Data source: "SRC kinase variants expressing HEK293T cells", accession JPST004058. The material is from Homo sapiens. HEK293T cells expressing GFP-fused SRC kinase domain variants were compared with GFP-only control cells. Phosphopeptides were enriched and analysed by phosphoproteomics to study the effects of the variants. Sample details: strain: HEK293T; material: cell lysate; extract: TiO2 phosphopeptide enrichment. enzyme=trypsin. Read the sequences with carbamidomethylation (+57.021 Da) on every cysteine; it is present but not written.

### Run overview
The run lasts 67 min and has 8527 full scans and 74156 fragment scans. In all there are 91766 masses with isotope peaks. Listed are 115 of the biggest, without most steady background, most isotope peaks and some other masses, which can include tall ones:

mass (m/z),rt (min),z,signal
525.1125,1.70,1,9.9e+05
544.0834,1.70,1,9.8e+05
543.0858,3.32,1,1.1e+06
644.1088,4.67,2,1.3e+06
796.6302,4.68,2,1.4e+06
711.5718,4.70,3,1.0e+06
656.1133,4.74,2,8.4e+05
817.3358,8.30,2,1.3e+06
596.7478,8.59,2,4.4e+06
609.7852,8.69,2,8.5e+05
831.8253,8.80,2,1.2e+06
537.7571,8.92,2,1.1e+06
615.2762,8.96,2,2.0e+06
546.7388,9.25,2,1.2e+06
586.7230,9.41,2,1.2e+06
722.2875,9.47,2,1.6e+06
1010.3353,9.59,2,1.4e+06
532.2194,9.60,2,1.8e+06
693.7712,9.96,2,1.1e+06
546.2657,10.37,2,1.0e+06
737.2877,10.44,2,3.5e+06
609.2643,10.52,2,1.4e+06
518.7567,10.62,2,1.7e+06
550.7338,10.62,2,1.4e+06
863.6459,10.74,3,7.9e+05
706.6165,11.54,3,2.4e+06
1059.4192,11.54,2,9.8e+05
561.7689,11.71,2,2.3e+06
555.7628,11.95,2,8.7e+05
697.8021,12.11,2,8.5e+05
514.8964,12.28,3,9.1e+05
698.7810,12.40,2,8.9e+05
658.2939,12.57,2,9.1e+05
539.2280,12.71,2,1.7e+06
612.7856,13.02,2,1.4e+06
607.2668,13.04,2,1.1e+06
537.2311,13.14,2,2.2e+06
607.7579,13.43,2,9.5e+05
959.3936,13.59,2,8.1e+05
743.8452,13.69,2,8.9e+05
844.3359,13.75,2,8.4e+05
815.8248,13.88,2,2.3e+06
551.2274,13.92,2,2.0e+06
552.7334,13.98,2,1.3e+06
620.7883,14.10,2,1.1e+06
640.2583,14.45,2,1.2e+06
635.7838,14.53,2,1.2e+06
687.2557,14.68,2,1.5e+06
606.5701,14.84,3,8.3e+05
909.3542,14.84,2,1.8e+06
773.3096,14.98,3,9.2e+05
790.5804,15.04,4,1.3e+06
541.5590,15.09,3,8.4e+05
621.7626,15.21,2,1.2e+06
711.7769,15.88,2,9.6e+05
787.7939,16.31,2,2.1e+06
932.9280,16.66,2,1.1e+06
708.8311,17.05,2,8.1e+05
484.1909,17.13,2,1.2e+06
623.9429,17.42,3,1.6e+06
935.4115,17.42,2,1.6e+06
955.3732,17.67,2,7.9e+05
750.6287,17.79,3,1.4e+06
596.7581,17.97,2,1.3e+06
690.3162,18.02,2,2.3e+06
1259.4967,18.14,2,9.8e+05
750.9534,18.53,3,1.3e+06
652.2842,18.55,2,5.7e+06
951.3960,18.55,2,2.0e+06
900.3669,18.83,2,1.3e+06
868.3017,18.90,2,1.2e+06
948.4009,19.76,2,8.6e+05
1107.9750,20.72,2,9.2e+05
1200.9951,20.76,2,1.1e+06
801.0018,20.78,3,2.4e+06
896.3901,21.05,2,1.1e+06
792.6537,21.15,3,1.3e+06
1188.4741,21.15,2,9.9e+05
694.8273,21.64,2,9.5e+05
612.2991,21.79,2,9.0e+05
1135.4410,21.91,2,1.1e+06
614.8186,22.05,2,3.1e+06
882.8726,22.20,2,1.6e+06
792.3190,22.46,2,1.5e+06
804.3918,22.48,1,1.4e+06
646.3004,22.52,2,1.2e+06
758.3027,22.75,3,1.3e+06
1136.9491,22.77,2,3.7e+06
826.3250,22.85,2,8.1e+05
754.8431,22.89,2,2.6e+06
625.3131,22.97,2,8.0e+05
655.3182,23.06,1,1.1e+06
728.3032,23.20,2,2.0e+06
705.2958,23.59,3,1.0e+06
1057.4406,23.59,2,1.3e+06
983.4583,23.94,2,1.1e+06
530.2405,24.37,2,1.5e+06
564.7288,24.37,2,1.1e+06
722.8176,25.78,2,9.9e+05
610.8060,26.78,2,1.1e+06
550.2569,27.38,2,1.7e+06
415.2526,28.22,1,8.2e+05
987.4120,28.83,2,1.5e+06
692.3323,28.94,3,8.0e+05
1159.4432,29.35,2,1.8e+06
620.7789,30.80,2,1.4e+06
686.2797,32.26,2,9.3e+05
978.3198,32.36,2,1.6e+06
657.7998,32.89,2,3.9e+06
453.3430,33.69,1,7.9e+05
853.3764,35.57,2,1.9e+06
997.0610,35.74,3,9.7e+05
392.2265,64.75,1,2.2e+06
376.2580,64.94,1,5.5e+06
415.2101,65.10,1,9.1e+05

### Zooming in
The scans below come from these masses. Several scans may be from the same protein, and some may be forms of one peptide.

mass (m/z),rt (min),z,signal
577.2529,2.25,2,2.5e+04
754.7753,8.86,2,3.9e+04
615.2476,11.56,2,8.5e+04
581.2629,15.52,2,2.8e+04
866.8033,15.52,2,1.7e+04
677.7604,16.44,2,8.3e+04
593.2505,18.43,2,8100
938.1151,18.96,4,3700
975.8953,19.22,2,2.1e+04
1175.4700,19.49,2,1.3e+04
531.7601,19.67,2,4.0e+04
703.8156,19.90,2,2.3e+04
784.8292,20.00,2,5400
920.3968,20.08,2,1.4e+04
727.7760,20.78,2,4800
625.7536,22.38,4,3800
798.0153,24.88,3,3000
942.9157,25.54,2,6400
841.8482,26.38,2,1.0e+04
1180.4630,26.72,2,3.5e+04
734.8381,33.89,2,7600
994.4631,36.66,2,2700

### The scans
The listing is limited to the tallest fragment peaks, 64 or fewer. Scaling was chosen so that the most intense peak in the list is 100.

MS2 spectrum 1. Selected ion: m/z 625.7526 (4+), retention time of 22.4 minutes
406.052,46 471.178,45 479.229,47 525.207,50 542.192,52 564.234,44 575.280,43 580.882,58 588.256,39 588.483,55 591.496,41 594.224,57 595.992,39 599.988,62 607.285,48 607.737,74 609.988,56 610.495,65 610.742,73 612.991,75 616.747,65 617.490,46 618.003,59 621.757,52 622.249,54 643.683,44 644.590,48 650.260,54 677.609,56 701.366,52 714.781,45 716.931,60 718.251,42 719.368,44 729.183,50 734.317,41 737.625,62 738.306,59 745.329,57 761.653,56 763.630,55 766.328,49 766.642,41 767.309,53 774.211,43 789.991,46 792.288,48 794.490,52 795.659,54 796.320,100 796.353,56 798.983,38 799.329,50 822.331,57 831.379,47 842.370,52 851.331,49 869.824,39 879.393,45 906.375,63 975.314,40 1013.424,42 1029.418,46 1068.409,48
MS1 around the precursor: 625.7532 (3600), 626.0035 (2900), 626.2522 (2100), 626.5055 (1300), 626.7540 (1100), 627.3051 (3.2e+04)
Top hit: unknown

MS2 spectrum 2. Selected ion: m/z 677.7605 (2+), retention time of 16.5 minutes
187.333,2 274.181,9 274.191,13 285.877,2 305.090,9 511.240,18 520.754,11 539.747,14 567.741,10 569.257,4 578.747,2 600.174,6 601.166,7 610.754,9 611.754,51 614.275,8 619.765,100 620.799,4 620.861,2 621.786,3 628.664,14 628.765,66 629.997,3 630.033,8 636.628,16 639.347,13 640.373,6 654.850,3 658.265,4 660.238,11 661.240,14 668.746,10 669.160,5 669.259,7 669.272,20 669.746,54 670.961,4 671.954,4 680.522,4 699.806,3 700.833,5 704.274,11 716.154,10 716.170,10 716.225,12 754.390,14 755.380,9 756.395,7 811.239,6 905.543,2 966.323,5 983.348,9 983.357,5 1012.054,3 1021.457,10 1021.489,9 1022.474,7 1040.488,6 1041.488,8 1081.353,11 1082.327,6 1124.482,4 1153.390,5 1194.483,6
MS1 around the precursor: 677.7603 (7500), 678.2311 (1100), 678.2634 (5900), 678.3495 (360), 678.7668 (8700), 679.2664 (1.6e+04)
Top hit: CGSS[Phospho]EDLHDVR
Confidence in the match: 90%
Other contenders: CGS[Phospho]SEDLHDVR (confidence 10%)
Source protein: a variant or close relative of Hepatoma-derived growth factor-related protein 2 (HDGFL2, Q7Z4V5)
Fragment matches (top candidate):
ion	m/z
y2	274.191
y5	639.347
y6	754.390
y10	1194.483
b3	305.090
b6	716.154
b7-H2O	811.239
b9-H3PO4	983.348
prec-H3PO4 2+	628.765
prec-H2O 2+	668.746

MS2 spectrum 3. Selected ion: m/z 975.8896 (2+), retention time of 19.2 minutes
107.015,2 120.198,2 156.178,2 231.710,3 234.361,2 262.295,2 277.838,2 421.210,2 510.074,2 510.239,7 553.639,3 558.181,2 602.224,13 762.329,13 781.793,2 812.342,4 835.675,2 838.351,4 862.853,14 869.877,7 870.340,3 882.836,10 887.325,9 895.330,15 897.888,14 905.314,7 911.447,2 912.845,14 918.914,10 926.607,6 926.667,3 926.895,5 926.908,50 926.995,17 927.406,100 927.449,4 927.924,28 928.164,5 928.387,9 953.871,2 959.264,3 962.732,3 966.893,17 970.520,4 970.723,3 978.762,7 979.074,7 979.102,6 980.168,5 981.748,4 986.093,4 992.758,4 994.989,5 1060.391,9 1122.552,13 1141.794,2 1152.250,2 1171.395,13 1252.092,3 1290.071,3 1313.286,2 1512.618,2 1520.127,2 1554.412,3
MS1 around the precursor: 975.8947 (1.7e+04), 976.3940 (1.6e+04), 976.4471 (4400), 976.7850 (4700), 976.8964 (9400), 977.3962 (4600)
Top hit: SVY[Phospho]ATMGDHENRS[Phospho]PVK
Confidence in the match: 70%
Other contenders: SVYAT[Phospho]MGDHENRS[Phospho]PVK (confidence 15%); S[Phospho]VYATMGDHENRS[Phospho]PVK (confidence 5%)
Source protein: Msx2-interacting protein (SPEN, Q96T58)
Fragment matches (top candidate):
ion	m/z
y4	510.239
y14 2+	882.836
b5	602.224
b8	905.314
b10	1171.395
prec-H3PO4 2+	926.908
prec-H2O 2+	966.893
prec-H3PO4 2+ iso1	927.406

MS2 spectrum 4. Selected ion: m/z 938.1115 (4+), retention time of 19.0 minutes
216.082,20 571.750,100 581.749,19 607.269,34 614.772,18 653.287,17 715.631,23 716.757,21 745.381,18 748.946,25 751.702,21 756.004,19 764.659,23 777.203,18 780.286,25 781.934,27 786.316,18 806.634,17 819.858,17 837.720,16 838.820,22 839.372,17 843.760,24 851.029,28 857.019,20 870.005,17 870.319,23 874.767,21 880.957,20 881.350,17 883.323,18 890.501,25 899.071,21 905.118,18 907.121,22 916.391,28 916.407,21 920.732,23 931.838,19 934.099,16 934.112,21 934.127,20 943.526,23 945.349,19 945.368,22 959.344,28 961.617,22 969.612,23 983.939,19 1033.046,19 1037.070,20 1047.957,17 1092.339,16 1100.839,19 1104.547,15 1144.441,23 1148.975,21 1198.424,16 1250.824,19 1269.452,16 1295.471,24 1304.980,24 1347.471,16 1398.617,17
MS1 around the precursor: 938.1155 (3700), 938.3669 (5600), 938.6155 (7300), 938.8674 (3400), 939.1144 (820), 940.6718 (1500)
Top hit: QRS[Phospho]DDES[Phospho]PSTSSGSSDADQRDPAAPEPEEQEER
Confidence in the match: 10%
Other contenders: QRSDDES[Phospho]PSTSSGS[Phospho]SDADQRDPAAPEPEEQEER (confidence 5%); QRSDDES[Phospho]PSTSS[Phospho]GSSDADQRDPAAPEPEEQEER (confidence 5%); QRSDDES[Phospho]PSTS[Phospho]SGSSDADQRDPAAPEPEEQEER (confidence 5%)
Source protein: Ubiquitin-conjugating enzyme E2 E3 (UBE2E3, Q969T4), if the peptide is right
Fragment matches (top candidate):
ion	m/z
y7	916.407
y9 2+	571.750
y10 2+	607.269
y17 2+	983.939
b26 3+	945.349
b24-H2O 2+	1295.471

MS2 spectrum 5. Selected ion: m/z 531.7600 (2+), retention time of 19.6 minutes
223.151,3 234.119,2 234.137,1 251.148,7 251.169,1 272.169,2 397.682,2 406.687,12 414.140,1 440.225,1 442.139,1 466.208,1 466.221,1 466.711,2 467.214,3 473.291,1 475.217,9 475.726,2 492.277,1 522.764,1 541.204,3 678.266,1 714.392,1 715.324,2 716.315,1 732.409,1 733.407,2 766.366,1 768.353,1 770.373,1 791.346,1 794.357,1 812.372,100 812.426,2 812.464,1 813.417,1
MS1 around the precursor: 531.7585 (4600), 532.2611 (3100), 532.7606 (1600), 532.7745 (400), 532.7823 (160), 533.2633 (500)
Top hit: LHPY[Phospho]TVPR
Confidence in the match: 95%
Source protein: Msx2-interacting protein (SPEN, Q96T58)
Fragment matches:
ion	m/z
y2	272.169
y5	715.324
y6	812.372
y6 2+	406.687
y7 2+	475.217
b2	251.148
b6	791.346
y6-H2O	794.357
y6-H2O 2+	397.682
y7-H2O 2+	466.208
y7-NH3 2+	466.711
a2	223.151
prec-H2O 2+	522.764
internal PY[Phospho]T	442.139
internal PY[Phospho]TV	541.204

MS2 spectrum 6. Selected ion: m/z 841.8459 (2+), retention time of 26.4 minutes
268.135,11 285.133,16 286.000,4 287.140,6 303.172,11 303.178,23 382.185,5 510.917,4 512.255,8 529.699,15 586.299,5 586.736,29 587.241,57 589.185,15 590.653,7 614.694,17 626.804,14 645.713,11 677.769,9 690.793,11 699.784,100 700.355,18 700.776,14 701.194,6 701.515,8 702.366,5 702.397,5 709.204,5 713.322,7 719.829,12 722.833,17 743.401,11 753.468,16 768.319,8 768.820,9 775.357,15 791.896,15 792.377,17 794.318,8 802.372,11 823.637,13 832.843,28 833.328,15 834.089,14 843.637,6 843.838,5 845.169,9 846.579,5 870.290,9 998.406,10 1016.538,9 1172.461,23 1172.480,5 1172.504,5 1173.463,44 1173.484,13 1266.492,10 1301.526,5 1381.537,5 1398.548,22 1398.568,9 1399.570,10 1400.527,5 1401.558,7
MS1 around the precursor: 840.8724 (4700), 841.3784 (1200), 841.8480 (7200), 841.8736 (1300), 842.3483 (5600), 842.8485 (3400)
Top hit: FHPEPY[Phospho]GLEDDQR
Confidence in the match: 99%
Source protein: Catenin delta-1 (CTNND1, O60716)
Fragment matches:
ion	m/z
y2	303.178
y6	775.357
y9	1172.461
y9 2+	586.736
y10	1301.526
y11	1398.548
y11 2+	699.784
y12 2+	768.319
b2	285.133
b3	382.185
y8-NH3 2+	529.699
y11-NH3	1381.537
prec-H2O 2+	832.843
prec-NH3 2+	833.328
y12 2+ iso1	768.820

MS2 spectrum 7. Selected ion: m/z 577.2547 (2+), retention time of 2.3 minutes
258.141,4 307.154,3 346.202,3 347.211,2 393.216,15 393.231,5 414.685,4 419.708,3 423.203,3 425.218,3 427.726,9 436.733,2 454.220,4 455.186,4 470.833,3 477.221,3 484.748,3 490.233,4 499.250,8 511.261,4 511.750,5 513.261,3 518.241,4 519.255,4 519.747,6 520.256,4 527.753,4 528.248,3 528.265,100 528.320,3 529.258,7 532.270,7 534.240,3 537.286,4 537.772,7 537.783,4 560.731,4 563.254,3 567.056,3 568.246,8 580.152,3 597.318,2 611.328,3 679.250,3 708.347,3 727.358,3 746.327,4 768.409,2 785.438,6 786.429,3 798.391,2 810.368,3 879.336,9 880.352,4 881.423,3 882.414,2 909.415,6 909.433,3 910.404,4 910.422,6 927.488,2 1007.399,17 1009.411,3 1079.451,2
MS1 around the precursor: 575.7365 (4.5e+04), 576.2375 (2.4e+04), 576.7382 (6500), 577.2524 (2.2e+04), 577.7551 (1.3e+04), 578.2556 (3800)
Top hit: SNS[Phospho]PRGEAQK
Confidence in the match: 95%
Source protein: Msx2-interacting protein (SPEN, Q96T58)
Fragment matches:
ion	m/z
y3	346.202
y5	532.270
y7	785.438
y7 2+	393.216
b6	679.250
b8	879.336
b9	1007.399
y2-NH3	258.141
y7-NH3	768.409
y8-H3PO4 2+	427.726
y9-H3PO4 2+	484.748
b9-H3PO4	909.415
prec-H3PO4 2+	528.265
prec-H2O 2+	568.246
internal PRGEA	511.261
b9-H3PO4 iso1	910.422

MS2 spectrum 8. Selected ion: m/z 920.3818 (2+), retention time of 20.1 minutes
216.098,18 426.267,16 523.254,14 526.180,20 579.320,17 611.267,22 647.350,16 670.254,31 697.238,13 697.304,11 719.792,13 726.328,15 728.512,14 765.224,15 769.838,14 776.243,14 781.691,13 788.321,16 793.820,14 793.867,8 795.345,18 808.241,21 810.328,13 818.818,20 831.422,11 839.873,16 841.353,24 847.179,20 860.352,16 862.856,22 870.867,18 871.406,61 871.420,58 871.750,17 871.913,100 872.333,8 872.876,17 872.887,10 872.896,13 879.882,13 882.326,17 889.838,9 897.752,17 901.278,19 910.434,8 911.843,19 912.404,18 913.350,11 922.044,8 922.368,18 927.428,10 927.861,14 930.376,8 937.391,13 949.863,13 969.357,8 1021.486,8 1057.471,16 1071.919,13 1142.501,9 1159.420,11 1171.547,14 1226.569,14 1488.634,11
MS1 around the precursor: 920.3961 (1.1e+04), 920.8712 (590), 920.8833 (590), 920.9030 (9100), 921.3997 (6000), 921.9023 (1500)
Top hit: LAAVAQDEEENPSRS[Phospho]SG
Confidence in the match: 25%
Other contenders: LAAVAQDEEENPSRSS[Phospho]G (confidence 20%); LAAVAQDEEENPS[Phospho]RSSG (confidence 15%)
Source protein: RANBP2-like and GRIP domain-containing protein 8 (RGPD8, O14715), if the peptide is right
Fragment matches (top candidate):
ion	m/z
y6	670.254
y8	913.350
b5	426.267
b9	927.428
prec-H3PO4 2+	871.406
prec-H3PO4 2+ iso1	871.913

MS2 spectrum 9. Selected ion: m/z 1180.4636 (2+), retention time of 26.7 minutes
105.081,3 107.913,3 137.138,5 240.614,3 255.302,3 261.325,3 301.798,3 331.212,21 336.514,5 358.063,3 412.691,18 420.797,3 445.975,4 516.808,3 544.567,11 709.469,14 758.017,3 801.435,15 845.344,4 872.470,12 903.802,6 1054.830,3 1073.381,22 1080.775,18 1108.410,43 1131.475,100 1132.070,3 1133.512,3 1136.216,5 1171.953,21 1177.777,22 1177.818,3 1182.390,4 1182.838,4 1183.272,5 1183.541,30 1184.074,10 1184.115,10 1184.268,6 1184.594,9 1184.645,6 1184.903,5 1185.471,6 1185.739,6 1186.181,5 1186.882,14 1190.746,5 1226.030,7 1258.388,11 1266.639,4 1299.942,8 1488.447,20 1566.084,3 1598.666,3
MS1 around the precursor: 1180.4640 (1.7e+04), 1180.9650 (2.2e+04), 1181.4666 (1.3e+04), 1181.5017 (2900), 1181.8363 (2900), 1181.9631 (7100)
Top hit: S[Phospho]KDEEEDEESDDADDTPILK
Confidence in the match: 40%
Other contenders: SKDEEEDEES[Phospho]DDADDTPILK (confidence 10%)
Source protein: Histone acetyltransferase KAT6A (KAT6A, Q92794), if the peptide is right
Fragment matches (top candidate):
ion	m/z
y7	801.435
y8	872.470
b10	1258.388
b12	1488.447
b9-H3PO4	1073.381
prec-H3PO4 2+	1131.475
prec-NH3 2+	1171.953

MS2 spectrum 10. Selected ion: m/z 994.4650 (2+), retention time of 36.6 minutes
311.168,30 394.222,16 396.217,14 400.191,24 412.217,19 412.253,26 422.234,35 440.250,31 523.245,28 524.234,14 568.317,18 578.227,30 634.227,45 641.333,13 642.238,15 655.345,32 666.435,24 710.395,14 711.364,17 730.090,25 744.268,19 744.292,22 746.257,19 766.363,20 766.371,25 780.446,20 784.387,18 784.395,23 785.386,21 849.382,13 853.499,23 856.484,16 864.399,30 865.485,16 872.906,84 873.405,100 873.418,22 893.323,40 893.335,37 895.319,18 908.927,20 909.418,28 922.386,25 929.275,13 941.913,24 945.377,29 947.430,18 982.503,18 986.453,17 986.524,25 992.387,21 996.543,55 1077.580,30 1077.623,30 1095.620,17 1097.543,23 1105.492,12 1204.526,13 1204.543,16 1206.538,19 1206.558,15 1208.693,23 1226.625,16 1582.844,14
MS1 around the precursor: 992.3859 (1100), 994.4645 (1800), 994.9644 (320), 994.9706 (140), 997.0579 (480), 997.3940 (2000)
Top hit: ATAPVQSEVLVMQSEY[Phospho]R
Confidence in the match: 95%
Source protein: Msx2-interacting protein (SPEN, Q96T58)
Fragment matches:
ion	m/z
y4	634.227
y6	893.323
y7	992.387
y8	1105.492
y9	1204.543
y14 2+	872.906
b5	440.250
b6	568.317
b7	655.345
b8	784.387
b10	996.543
b11	1095.620
b12	1226.625
y5-H2O	744.268
y14-NH3 2+	864.399
b5-H2O	422.234
b8-H2O	766.371
b11-H2O	1077.580
y14 2+ iso1	873.405

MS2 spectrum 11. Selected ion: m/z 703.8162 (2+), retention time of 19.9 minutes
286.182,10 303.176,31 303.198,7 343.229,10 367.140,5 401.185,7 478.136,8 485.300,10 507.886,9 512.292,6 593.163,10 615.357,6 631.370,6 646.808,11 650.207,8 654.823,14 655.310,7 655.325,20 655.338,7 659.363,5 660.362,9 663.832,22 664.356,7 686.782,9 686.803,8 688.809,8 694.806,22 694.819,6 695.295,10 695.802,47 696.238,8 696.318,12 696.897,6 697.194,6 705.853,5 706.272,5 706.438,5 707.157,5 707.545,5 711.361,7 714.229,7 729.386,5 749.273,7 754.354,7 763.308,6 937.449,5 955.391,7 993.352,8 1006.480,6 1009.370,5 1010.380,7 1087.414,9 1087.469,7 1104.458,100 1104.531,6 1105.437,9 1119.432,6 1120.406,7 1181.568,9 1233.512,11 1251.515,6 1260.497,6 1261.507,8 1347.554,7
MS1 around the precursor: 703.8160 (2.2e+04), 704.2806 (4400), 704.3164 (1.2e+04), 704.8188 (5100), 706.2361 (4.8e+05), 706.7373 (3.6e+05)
Top hit: RLQNFSY[Phospho]DQR
Confidence in the match: 60%
Other contenders: RLQNFS[Phospho]YDQR (confidence 25%)
Source protein: RNA-binding protein 12 (RBM12, Q9NTZ6)
Fragment matches (top candidate):
ion	m/z
y2	303.176
y7	1009.370
b4	512.292
b5	659.363
b8	1104.458
y3-NH3	401.185
y8-H2O	1119.432
y8-NH3	1120.406
y9-NH3	1233.512
b8-NH3	1087.414
a5	631.370
prec-H3PO4 2+	654.823
prec-H2O 2+	694.806
prec-NH3 2+	695.295
internal FSY[Phospho]	478.136
internal FSY[Phospho]D	593.163
prec-H3PO4 2+ iso1	655.325

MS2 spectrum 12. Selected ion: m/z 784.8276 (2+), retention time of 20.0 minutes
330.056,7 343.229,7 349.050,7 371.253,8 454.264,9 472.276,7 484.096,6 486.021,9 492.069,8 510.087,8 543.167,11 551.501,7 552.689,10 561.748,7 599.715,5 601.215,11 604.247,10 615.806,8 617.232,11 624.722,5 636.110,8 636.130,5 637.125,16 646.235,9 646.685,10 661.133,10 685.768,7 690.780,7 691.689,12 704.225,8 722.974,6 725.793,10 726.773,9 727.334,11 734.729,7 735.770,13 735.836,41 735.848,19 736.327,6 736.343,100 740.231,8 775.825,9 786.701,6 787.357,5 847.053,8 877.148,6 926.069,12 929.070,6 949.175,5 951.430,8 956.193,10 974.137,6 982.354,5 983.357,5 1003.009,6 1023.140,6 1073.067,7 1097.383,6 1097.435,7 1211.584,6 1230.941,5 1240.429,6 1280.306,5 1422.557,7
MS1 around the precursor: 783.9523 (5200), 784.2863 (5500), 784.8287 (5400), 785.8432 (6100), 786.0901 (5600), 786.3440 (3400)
Top hit: S[Phospho]GDELREDDEPVK
Confidence in the match: 55%
Source protein: Hepatoma-derived growth factor-related protein 2 (HDGFL2, Q7Z4V5), if the peptide is right
Fragment matches:
ion	m/z
y3	343.229
y4	472.276
b8	982.354
b9	1097.383
b12	1422.557
y4-H2O	454.264
y10-H2O	1211.584
prec-H3PO4 2+	735.836
prec-H2O 2+	775.825
b8 iso1	983.357

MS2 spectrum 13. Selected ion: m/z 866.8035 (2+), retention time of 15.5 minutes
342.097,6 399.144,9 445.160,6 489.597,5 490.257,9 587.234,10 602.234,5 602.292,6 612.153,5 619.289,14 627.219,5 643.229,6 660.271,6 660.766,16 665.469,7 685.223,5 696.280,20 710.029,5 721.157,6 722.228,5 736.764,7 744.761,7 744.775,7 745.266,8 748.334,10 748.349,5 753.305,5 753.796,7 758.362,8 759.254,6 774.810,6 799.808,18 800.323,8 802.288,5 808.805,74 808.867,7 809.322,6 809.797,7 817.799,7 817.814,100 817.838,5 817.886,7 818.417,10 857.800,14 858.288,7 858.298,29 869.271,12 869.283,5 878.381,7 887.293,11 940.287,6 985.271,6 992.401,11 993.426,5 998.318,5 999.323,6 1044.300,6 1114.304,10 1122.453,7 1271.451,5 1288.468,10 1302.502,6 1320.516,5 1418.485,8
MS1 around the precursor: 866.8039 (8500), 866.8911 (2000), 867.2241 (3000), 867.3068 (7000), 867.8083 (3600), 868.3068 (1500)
Top hit: GGTGNWMS[Phospho]Y[Phospho]VNCAR
Confidence in the match: 55%
Source protein: PR domain zinc finger protein 14 (PRDM14, Q9GZV8), if the peptide is right
Fragment matches:
ion	m/z
y5	619.289
y11 2+	759.254
y12 2+	809.797
b9	1114.304
y10-NH3 2+	722.228
prec-H3PO4 2+	817.814
prec-H2O 2+	857.800
prec-NH3 2+	858.288
prec-H2O 2+ iso1	858.298

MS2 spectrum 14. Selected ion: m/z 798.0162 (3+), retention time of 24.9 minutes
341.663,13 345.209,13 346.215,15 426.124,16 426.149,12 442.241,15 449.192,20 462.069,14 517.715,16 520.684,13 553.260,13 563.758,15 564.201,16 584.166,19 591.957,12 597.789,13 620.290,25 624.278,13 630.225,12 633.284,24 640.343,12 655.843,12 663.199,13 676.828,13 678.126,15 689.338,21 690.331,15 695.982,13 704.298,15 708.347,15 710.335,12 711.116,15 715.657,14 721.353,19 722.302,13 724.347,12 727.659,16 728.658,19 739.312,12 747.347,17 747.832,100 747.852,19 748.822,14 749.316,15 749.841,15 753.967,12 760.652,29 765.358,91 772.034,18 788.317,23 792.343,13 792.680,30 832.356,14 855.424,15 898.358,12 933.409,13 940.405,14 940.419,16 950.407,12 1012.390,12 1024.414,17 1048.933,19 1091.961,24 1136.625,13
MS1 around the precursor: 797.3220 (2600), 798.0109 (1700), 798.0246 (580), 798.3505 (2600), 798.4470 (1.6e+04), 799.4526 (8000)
Top hit: IPSTENSSQEIS[Phospho]VEERT[Phospho]PTK
Confidence in the match: 20%
Other contenders: IPSTENSS[Phospho]QEISVEERT[Phospho]PTK (confidence 15%)
Source protein: Msx2-interacting protein (SPEN, Q96T58), if the peptide is right
Fragment matches (top candidate):
ion	m/z
y3	345.209
y5 2+	341.663
y7	940.419
y13 2+	832.356
b17 2+	1024.414
prec-H3PO4 3+	765.358
prec-NH3 3+	792.343
prec-NH3 3+ iso1	792.680

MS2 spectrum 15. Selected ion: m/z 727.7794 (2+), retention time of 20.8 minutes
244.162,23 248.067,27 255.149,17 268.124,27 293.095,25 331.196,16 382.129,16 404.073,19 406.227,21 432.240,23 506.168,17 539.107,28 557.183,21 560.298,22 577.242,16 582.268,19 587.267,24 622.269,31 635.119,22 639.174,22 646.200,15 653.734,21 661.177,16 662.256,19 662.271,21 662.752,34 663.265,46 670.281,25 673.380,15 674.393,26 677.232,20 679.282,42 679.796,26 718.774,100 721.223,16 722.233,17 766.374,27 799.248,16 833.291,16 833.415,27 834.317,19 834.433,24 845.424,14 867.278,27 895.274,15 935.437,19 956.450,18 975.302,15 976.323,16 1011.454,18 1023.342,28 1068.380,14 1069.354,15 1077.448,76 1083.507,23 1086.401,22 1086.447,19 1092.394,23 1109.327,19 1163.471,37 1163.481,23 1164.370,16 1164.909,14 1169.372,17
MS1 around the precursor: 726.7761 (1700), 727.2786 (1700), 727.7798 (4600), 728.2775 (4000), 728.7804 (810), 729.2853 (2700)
Top hit: MCS[Phospho]YCLQTSPK
Confidence in the match: 50%
Other contenders: MCSY[Phospho]CLQTSPK (confidence 45%)
Source protein: Zinc finger MYM-type protein 4 (ZMYM4, Q5VZL5)
Fragment matches (top candidate):
ion	m/z
y2	244.162
y3	331.196
y4	432.240
y5	560.298
y6	673.380
y7	833.415
y9	1163.481
y10 2+	662.256
y10-NH3 2+	653.734
prec-H2O 2+	718.774

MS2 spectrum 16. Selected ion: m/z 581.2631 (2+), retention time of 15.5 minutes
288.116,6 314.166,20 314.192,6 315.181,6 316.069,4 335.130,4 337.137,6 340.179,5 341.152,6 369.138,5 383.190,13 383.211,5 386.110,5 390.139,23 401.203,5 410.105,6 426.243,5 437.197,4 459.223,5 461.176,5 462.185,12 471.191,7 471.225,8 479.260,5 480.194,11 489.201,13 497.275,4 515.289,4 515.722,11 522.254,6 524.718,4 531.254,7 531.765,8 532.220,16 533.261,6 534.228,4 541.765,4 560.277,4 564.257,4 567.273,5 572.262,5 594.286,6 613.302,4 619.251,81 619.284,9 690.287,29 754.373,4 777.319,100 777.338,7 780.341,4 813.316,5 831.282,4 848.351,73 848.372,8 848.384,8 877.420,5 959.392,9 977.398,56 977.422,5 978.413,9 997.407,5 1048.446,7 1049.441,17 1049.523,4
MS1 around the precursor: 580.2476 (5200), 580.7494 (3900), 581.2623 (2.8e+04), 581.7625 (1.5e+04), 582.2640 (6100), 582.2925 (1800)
Top hit: LAEASASAAY[Phospho]K
Confidence in the match: 99%
Source protein: Msx2-interacting protein (SPEN, Q96T58)
Fragment matches:
ion	m/z
y2	390.139
y3	461.176
y4	532.220
y5	619.251
y6	690.287
y7	777.319
y8	848.351
y9	977.398
y9 2+	489.201
y10	1048.446
y10 2+	524.718
b3	314.166
y6-NH3 2+	337.137
y9-H2O	959.392
y9-H2O 2+	480.194
y10-H2O 2+	515.722
b9-H2O	754.373
b10-H2O	997.407
prec-H2O 2+	572.262
internal EAS	288.116
internal AAY[Phospho]	386.110

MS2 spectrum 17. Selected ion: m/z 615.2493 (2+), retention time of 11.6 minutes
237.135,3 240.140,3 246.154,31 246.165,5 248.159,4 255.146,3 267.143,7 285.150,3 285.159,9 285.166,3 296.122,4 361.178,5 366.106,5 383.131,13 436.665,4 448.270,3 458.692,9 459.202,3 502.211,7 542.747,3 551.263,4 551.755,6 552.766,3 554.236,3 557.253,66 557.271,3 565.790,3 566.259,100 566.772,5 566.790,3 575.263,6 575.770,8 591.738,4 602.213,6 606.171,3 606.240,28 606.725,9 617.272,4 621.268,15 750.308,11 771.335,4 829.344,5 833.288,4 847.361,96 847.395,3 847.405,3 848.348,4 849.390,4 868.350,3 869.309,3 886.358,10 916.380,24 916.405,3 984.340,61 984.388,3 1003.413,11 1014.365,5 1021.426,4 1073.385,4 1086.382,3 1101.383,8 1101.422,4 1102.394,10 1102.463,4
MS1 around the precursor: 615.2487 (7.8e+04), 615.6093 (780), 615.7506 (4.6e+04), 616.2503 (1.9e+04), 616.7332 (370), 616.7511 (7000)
Top hit: KSS[Phospho]PEMEDAR
Confidence in the match: 99%
Source protein: Msx2-interacting protein (SPEN, Q96T58)
Fragment matches:
ion	m/z
y2	246.154
y3	361.178
y5	621.268
y6	750.308
y7	847.361
y8	1014.365
y9	1101.383
b3	383.131
b7	869.309
b8	984.340
y7-H2O	829.344
y8-H3PO4	916.380
y8-H3PO4 2+	458.692
y9-H3PO4	1003.413
y9-H3PO4 2+	502.211
b3-H3PO4	285.159
b3-NH3	366.106
b7-H3PO4	771.335
b8-H3PO4	886.358
prec-H3PO4 2+	566.259
prec-H2O 2+	606.240
prec-NH3 2+	606.725
internal PEMED	602.213
y9 iso1	1102.394

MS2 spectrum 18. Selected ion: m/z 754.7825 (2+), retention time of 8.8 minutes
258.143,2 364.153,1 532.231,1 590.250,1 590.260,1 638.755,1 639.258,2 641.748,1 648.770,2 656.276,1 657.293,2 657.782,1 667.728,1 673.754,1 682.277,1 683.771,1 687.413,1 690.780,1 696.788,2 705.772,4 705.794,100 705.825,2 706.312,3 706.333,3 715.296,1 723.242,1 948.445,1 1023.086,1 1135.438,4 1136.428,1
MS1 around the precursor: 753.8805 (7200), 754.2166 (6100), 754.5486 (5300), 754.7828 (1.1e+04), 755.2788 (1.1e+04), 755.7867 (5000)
Top hit: YS[Phospho]DDGNRETDEK
Confidence in the match: 90%
Source protein: RAB11-binding protein RELCH (RELCH, Q9P260)
Fragment matches:
ion	m/z
y8	948.445
y9 2+	532.231
y2-H2O	258.143
b10-H3PO4	1135.438
prec-H3PO4 2+	705.794

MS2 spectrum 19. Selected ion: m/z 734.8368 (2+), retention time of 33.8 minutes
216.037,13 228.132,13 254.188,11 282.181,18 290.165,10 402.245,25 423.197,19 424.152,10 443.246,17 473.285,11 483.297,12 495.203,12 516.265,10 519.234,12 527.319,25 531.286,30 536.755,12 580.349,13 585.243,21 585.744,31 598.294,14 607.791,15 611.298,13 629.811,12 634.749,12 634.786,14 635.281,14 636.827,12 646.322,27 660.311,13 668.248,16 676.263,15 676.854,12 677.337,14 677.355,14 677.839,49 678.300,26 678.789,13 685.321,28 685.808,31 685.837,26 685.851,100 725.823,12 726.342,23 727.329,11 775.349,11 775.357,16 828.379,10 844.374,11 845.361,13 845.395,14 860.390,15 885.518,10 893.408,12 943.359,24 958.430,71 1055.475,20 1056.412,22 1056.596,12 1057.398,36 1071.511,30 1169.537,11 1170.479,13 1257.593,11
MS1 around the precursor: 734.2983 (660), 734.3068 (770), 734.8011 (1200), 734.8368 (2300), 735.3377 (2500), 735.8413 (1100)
Top hit: LSVLNS[Phospho]EDELNR
Confidence in the match: 99%
Source protein: Msx2-interacting protein (SPEN, Q96T58)
Fragment matches:
ion	m/z
y3	402.245
y4	531.286
y5	646.322
y6	775.357
y8	1056.412
y9 2+	585.243
y10 2+	634.786
y11 2+	678.300
b5	527.319
y7-H3PO4	844.374
y8-H3PO4	958.430
y9-H3PO4	1071.511
y11-H3PO4	1257.593
b3-H2O	282.181
prec-H3PO4 2+	685.851
prec-H2O 2+	725.823

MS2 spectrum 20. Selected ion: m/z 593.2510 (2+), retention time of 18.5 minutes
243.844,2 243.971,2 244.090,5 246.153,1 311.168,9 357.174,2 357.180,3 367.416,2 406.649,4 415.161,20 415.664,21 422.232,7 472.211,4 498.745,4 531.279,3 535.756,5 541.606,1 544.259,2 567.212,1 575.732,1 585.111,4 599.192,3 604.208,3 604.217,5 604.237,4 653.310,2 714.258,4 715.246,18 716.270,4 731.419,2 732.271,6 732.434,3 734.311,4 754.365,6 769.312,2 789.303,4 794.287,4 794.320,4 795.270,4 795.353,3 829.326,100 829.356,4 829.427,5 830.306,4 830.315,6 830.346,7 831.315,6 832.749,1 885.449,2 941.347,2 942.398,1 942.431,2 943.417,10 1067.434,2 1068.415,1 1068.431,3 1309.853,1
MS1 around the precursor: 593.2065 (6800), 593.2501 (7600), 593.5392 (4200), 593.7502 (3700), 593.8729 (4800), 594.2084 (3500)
Top hit: ENLPQDY[Phospho]AR
Confidence in the match: 99%
Source protein: Pre-rRNA-processing protein TSR1 homolog (TSR1, Q2NL82)
Fragment matches:
ion	m/z
y2	246.153
y4	604.217
y5	732.271
y6	829.326
y6 2+	415.161
y7	942.398
b2	244.090
b3	357.174
y5-H2O	714.258
y5-NH3	715.246
y6-NH3 2+	406.649
prec-H3PO4 2+	544.259
y6 2+ iso1	415.664

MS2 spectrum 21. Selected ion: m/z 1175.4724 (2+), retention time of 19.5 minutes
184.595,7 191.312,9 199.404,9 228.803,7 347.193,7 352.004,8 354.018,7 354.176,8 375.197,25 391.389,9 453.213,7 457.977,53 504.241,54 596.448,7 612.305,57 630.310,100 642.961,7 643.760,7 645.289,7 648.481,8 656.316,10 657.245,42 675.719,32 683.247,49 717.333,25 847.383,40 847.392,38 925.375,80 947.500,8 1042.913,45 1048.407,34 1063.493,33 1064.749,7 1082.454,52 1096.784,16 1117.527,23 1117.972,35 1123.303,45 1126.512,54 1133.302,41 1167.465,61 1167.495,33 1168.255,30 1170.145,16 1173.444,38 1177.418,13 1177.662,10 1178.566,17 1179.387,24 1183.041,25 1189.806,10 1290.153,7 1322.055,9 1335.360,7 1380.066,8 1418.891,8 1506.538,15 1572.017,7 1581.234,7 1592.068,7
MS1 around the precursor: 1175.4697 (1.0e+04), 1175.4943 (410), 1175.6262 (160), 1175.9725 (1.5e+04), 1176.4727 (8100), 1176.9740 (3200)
Top hit: SSLVNESETNQNSSSDS[Phospho]EAER
Confidence in the match: 20%
Other contenders: SSLVNESETNQNSSS[Phospho]DSEAER (confidence 15%); SSLVNESETNQNSS[Phospho]SDSEAER (confidence 10%); SSLVNESETNQNS[Phospho]SSDSEAER (confidence 10%)
Source protein: Transcription factor 7-like 2 (TCF7L2, Q9NQB0), if the peptide is right
Fragment matches (top candidate):
ion	m/z
y3	375.197
y4	504.241
b6	630.310
b7	717.333
b6-H2O	612.305

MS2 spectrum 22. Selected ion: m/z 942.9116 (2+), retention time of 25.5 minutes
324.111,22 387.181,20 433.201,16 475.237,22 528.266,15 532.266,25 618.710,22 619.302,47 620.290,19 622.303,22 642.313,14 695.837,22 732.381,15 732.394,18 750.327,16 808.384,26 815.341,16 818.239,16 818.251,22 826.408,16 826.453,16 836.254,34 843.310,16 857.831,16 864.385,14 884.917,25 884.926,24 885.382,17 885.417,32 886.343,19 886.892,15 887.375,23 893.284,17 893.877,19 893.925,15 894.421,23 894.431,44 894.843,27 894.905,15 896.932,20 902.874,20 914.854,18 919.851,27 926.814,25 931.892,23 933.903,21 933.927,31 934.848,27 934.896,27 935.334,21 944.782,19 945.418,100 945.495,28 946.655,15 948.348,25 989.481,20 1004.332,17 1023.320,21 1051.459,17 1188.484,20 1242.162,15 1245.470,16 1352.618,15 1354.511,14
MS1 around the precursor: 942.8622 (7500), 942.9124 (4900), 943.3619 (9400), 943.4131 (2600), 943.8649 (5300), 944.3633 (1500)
Top hit: IPSTENSS[Phospho]QEISVEER
Confidence in the match: 60%
Other contenders: IPSTENS[Phospho]SQEISVEER (confidence 25%)
Source protein: Msx2-interacting protein (SPEN, Q96T58)
Fragment matches (top candidate):
ion	m/z
y3	433.201
y4	532.266
y5	619.302
y6	732.394
y8	989.481
b5	528.266
b6	642.313
prec-H3PO4 2+	893.925
prec-H2O 2+	933.903
prec-H3PO4 2+ iso1	894.421

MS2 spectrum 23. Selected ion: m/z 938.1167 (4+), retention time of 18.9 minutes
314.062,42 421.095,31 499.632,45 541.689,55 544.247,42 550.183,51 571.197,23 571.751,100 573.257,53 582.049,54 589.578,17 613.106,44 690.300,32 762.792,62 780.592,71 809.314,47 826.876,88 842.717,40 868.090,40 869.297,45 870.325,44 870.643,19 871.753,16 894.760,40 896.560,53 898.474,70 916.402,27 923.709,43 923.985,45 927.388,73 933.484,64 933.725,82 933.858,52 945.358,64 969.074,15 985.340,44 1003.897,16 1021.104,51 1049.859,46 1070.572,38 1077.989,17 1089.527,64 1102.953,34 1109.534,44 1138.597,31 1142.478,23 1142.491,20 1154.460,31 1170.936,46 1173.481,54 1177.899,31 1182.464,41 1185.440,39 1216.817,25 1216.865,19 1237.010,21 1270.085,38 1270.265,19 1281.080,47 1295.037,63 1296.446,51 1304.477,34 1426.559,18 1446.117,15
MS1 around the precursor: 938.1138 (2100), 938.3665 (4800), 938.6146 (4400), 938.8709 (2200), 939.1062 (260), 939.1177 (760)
Top hit: QRSDDES[Phospho]PSTSS[Phospho]GSSDADQRDPAAPEPEEQEER
Confidence in the match: 5%
Other contenders: QRSDDES[Phospho]PSTSSGSS[Phospho]DADQRDPAAPEPEEQEER (confidence 5%); QRSDDES[Phospho]PSTSSGS[Phospho]SDADQRDPAAPEPEEQEER (confidence 5%); QRS[Phospho]DDES[Phospho]PSTSSGSSDADQRDPAAPEPEEQEER (confidence 5%)
Source protein: Ubiquitin-conjugating enzyme E2 E3 (UBE2E3, Q969T4), if the peptide is right
Fragment matches (top candidate):
ion	m/z
y5	690.300
y7	916.402
y9	1142.491
y9 2+	571.751
y14 2+	826.876
y26 2+	1426.559
b9 2+	541.689
b18 2+	985.340
b24 2+	1304.477
b26 3+	945.358
prec-NH3 4+	933.858

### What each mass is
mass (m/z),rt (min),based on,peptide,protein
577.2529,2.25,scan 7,SNS[Phospho]PRGEAQK,SPEN
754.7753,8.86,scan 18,YS[Phospho]DDGNRETDEK,RELCH
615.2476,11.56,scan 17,KSS[Phospho]PEMEDAR,SPEN
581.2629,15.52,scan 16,LAEASASAAY[Phospho]K,SPEN
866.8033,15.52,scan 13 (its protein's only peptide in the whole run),GGTGNWMS[Phospho]Y[Phospho]VNCAR (uncertain),"PRDM14, if the peptide is right (rests on one peptide)"
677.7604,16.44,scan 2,CGSS[Phospho]EDLHDVR (site uncertain),a variant or close relative of HDGFL2
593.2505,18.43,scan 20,ENLPQDY[Phospho]AR,TSR1
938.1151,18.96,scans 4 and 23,QRS[Phospho]DDES[Phospho]PSTSSGSSDADQRDPAAPEPEEQEER (only a guess),"UBE2E3, if the peptide is right"
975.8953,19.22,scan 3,SVY[Phospho]ATMGDHENRS[Phospho]PVK (site uncertain),SPEN
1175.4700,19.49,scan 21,SSLVNESETNQNSSSDS[Phospho]EAER (only a guess),"TCF7L2, if the peptide is right"
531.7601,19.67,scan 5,LHPY[Phospho]TVPR,SPEN
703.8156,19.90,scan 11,RLQNFSY[Phospho]DQR (site uncertain),RBM12
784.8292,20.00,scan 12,S[Phospho]GDELREDDEPVK (uncertain),"HDGFL2, if the peptide is right"
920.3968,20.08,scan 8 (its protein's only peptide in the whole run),LAAVAQDEEENPSRS[Phospho]SG (only a guess),"RGPD8, if the peptide is right (rests on one peptide)"
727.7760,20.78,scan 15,MCS[Phospho]YCLQTSPK (site uncertain),ZMYM4
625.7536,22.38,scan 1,not assigned,-
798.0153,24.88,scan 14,IPSTENSSQEIS[Phospho]VEERT[Phospho]PTK (only a guess),"SPEN, if the peptide is right"
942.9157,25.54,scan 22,IPSTENSS[Phospho]QEISVEER (site uncertain),SPEN
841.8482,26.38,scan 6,FHPEPY[Phospho]GLEDDQR,CTNND1
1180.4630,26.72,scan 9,S[Phospho]KDEEEDEESDDADDTPILK (only a guess),"KAT6A, if the peptide is right"
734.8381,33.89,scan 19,LSVLNS[Phospho]EDELNR,SPEN
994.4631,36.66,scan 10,ATAPVQSEVLVMQSEY[Phospho]R,SPEN

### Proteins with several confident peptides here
- Scans 3, 5, 7, 10, 16, 17, 19 and 22: 8 peptides of Msx2-interacting protein (SPEN, Q96T58). These scans cover residues 1004-1013, 1328-1339, 1855-1864, 1906-1921, 2181-2191, 2405-2420 and 3169-3193 of its 3664 residues. Scan 14 may belong here too.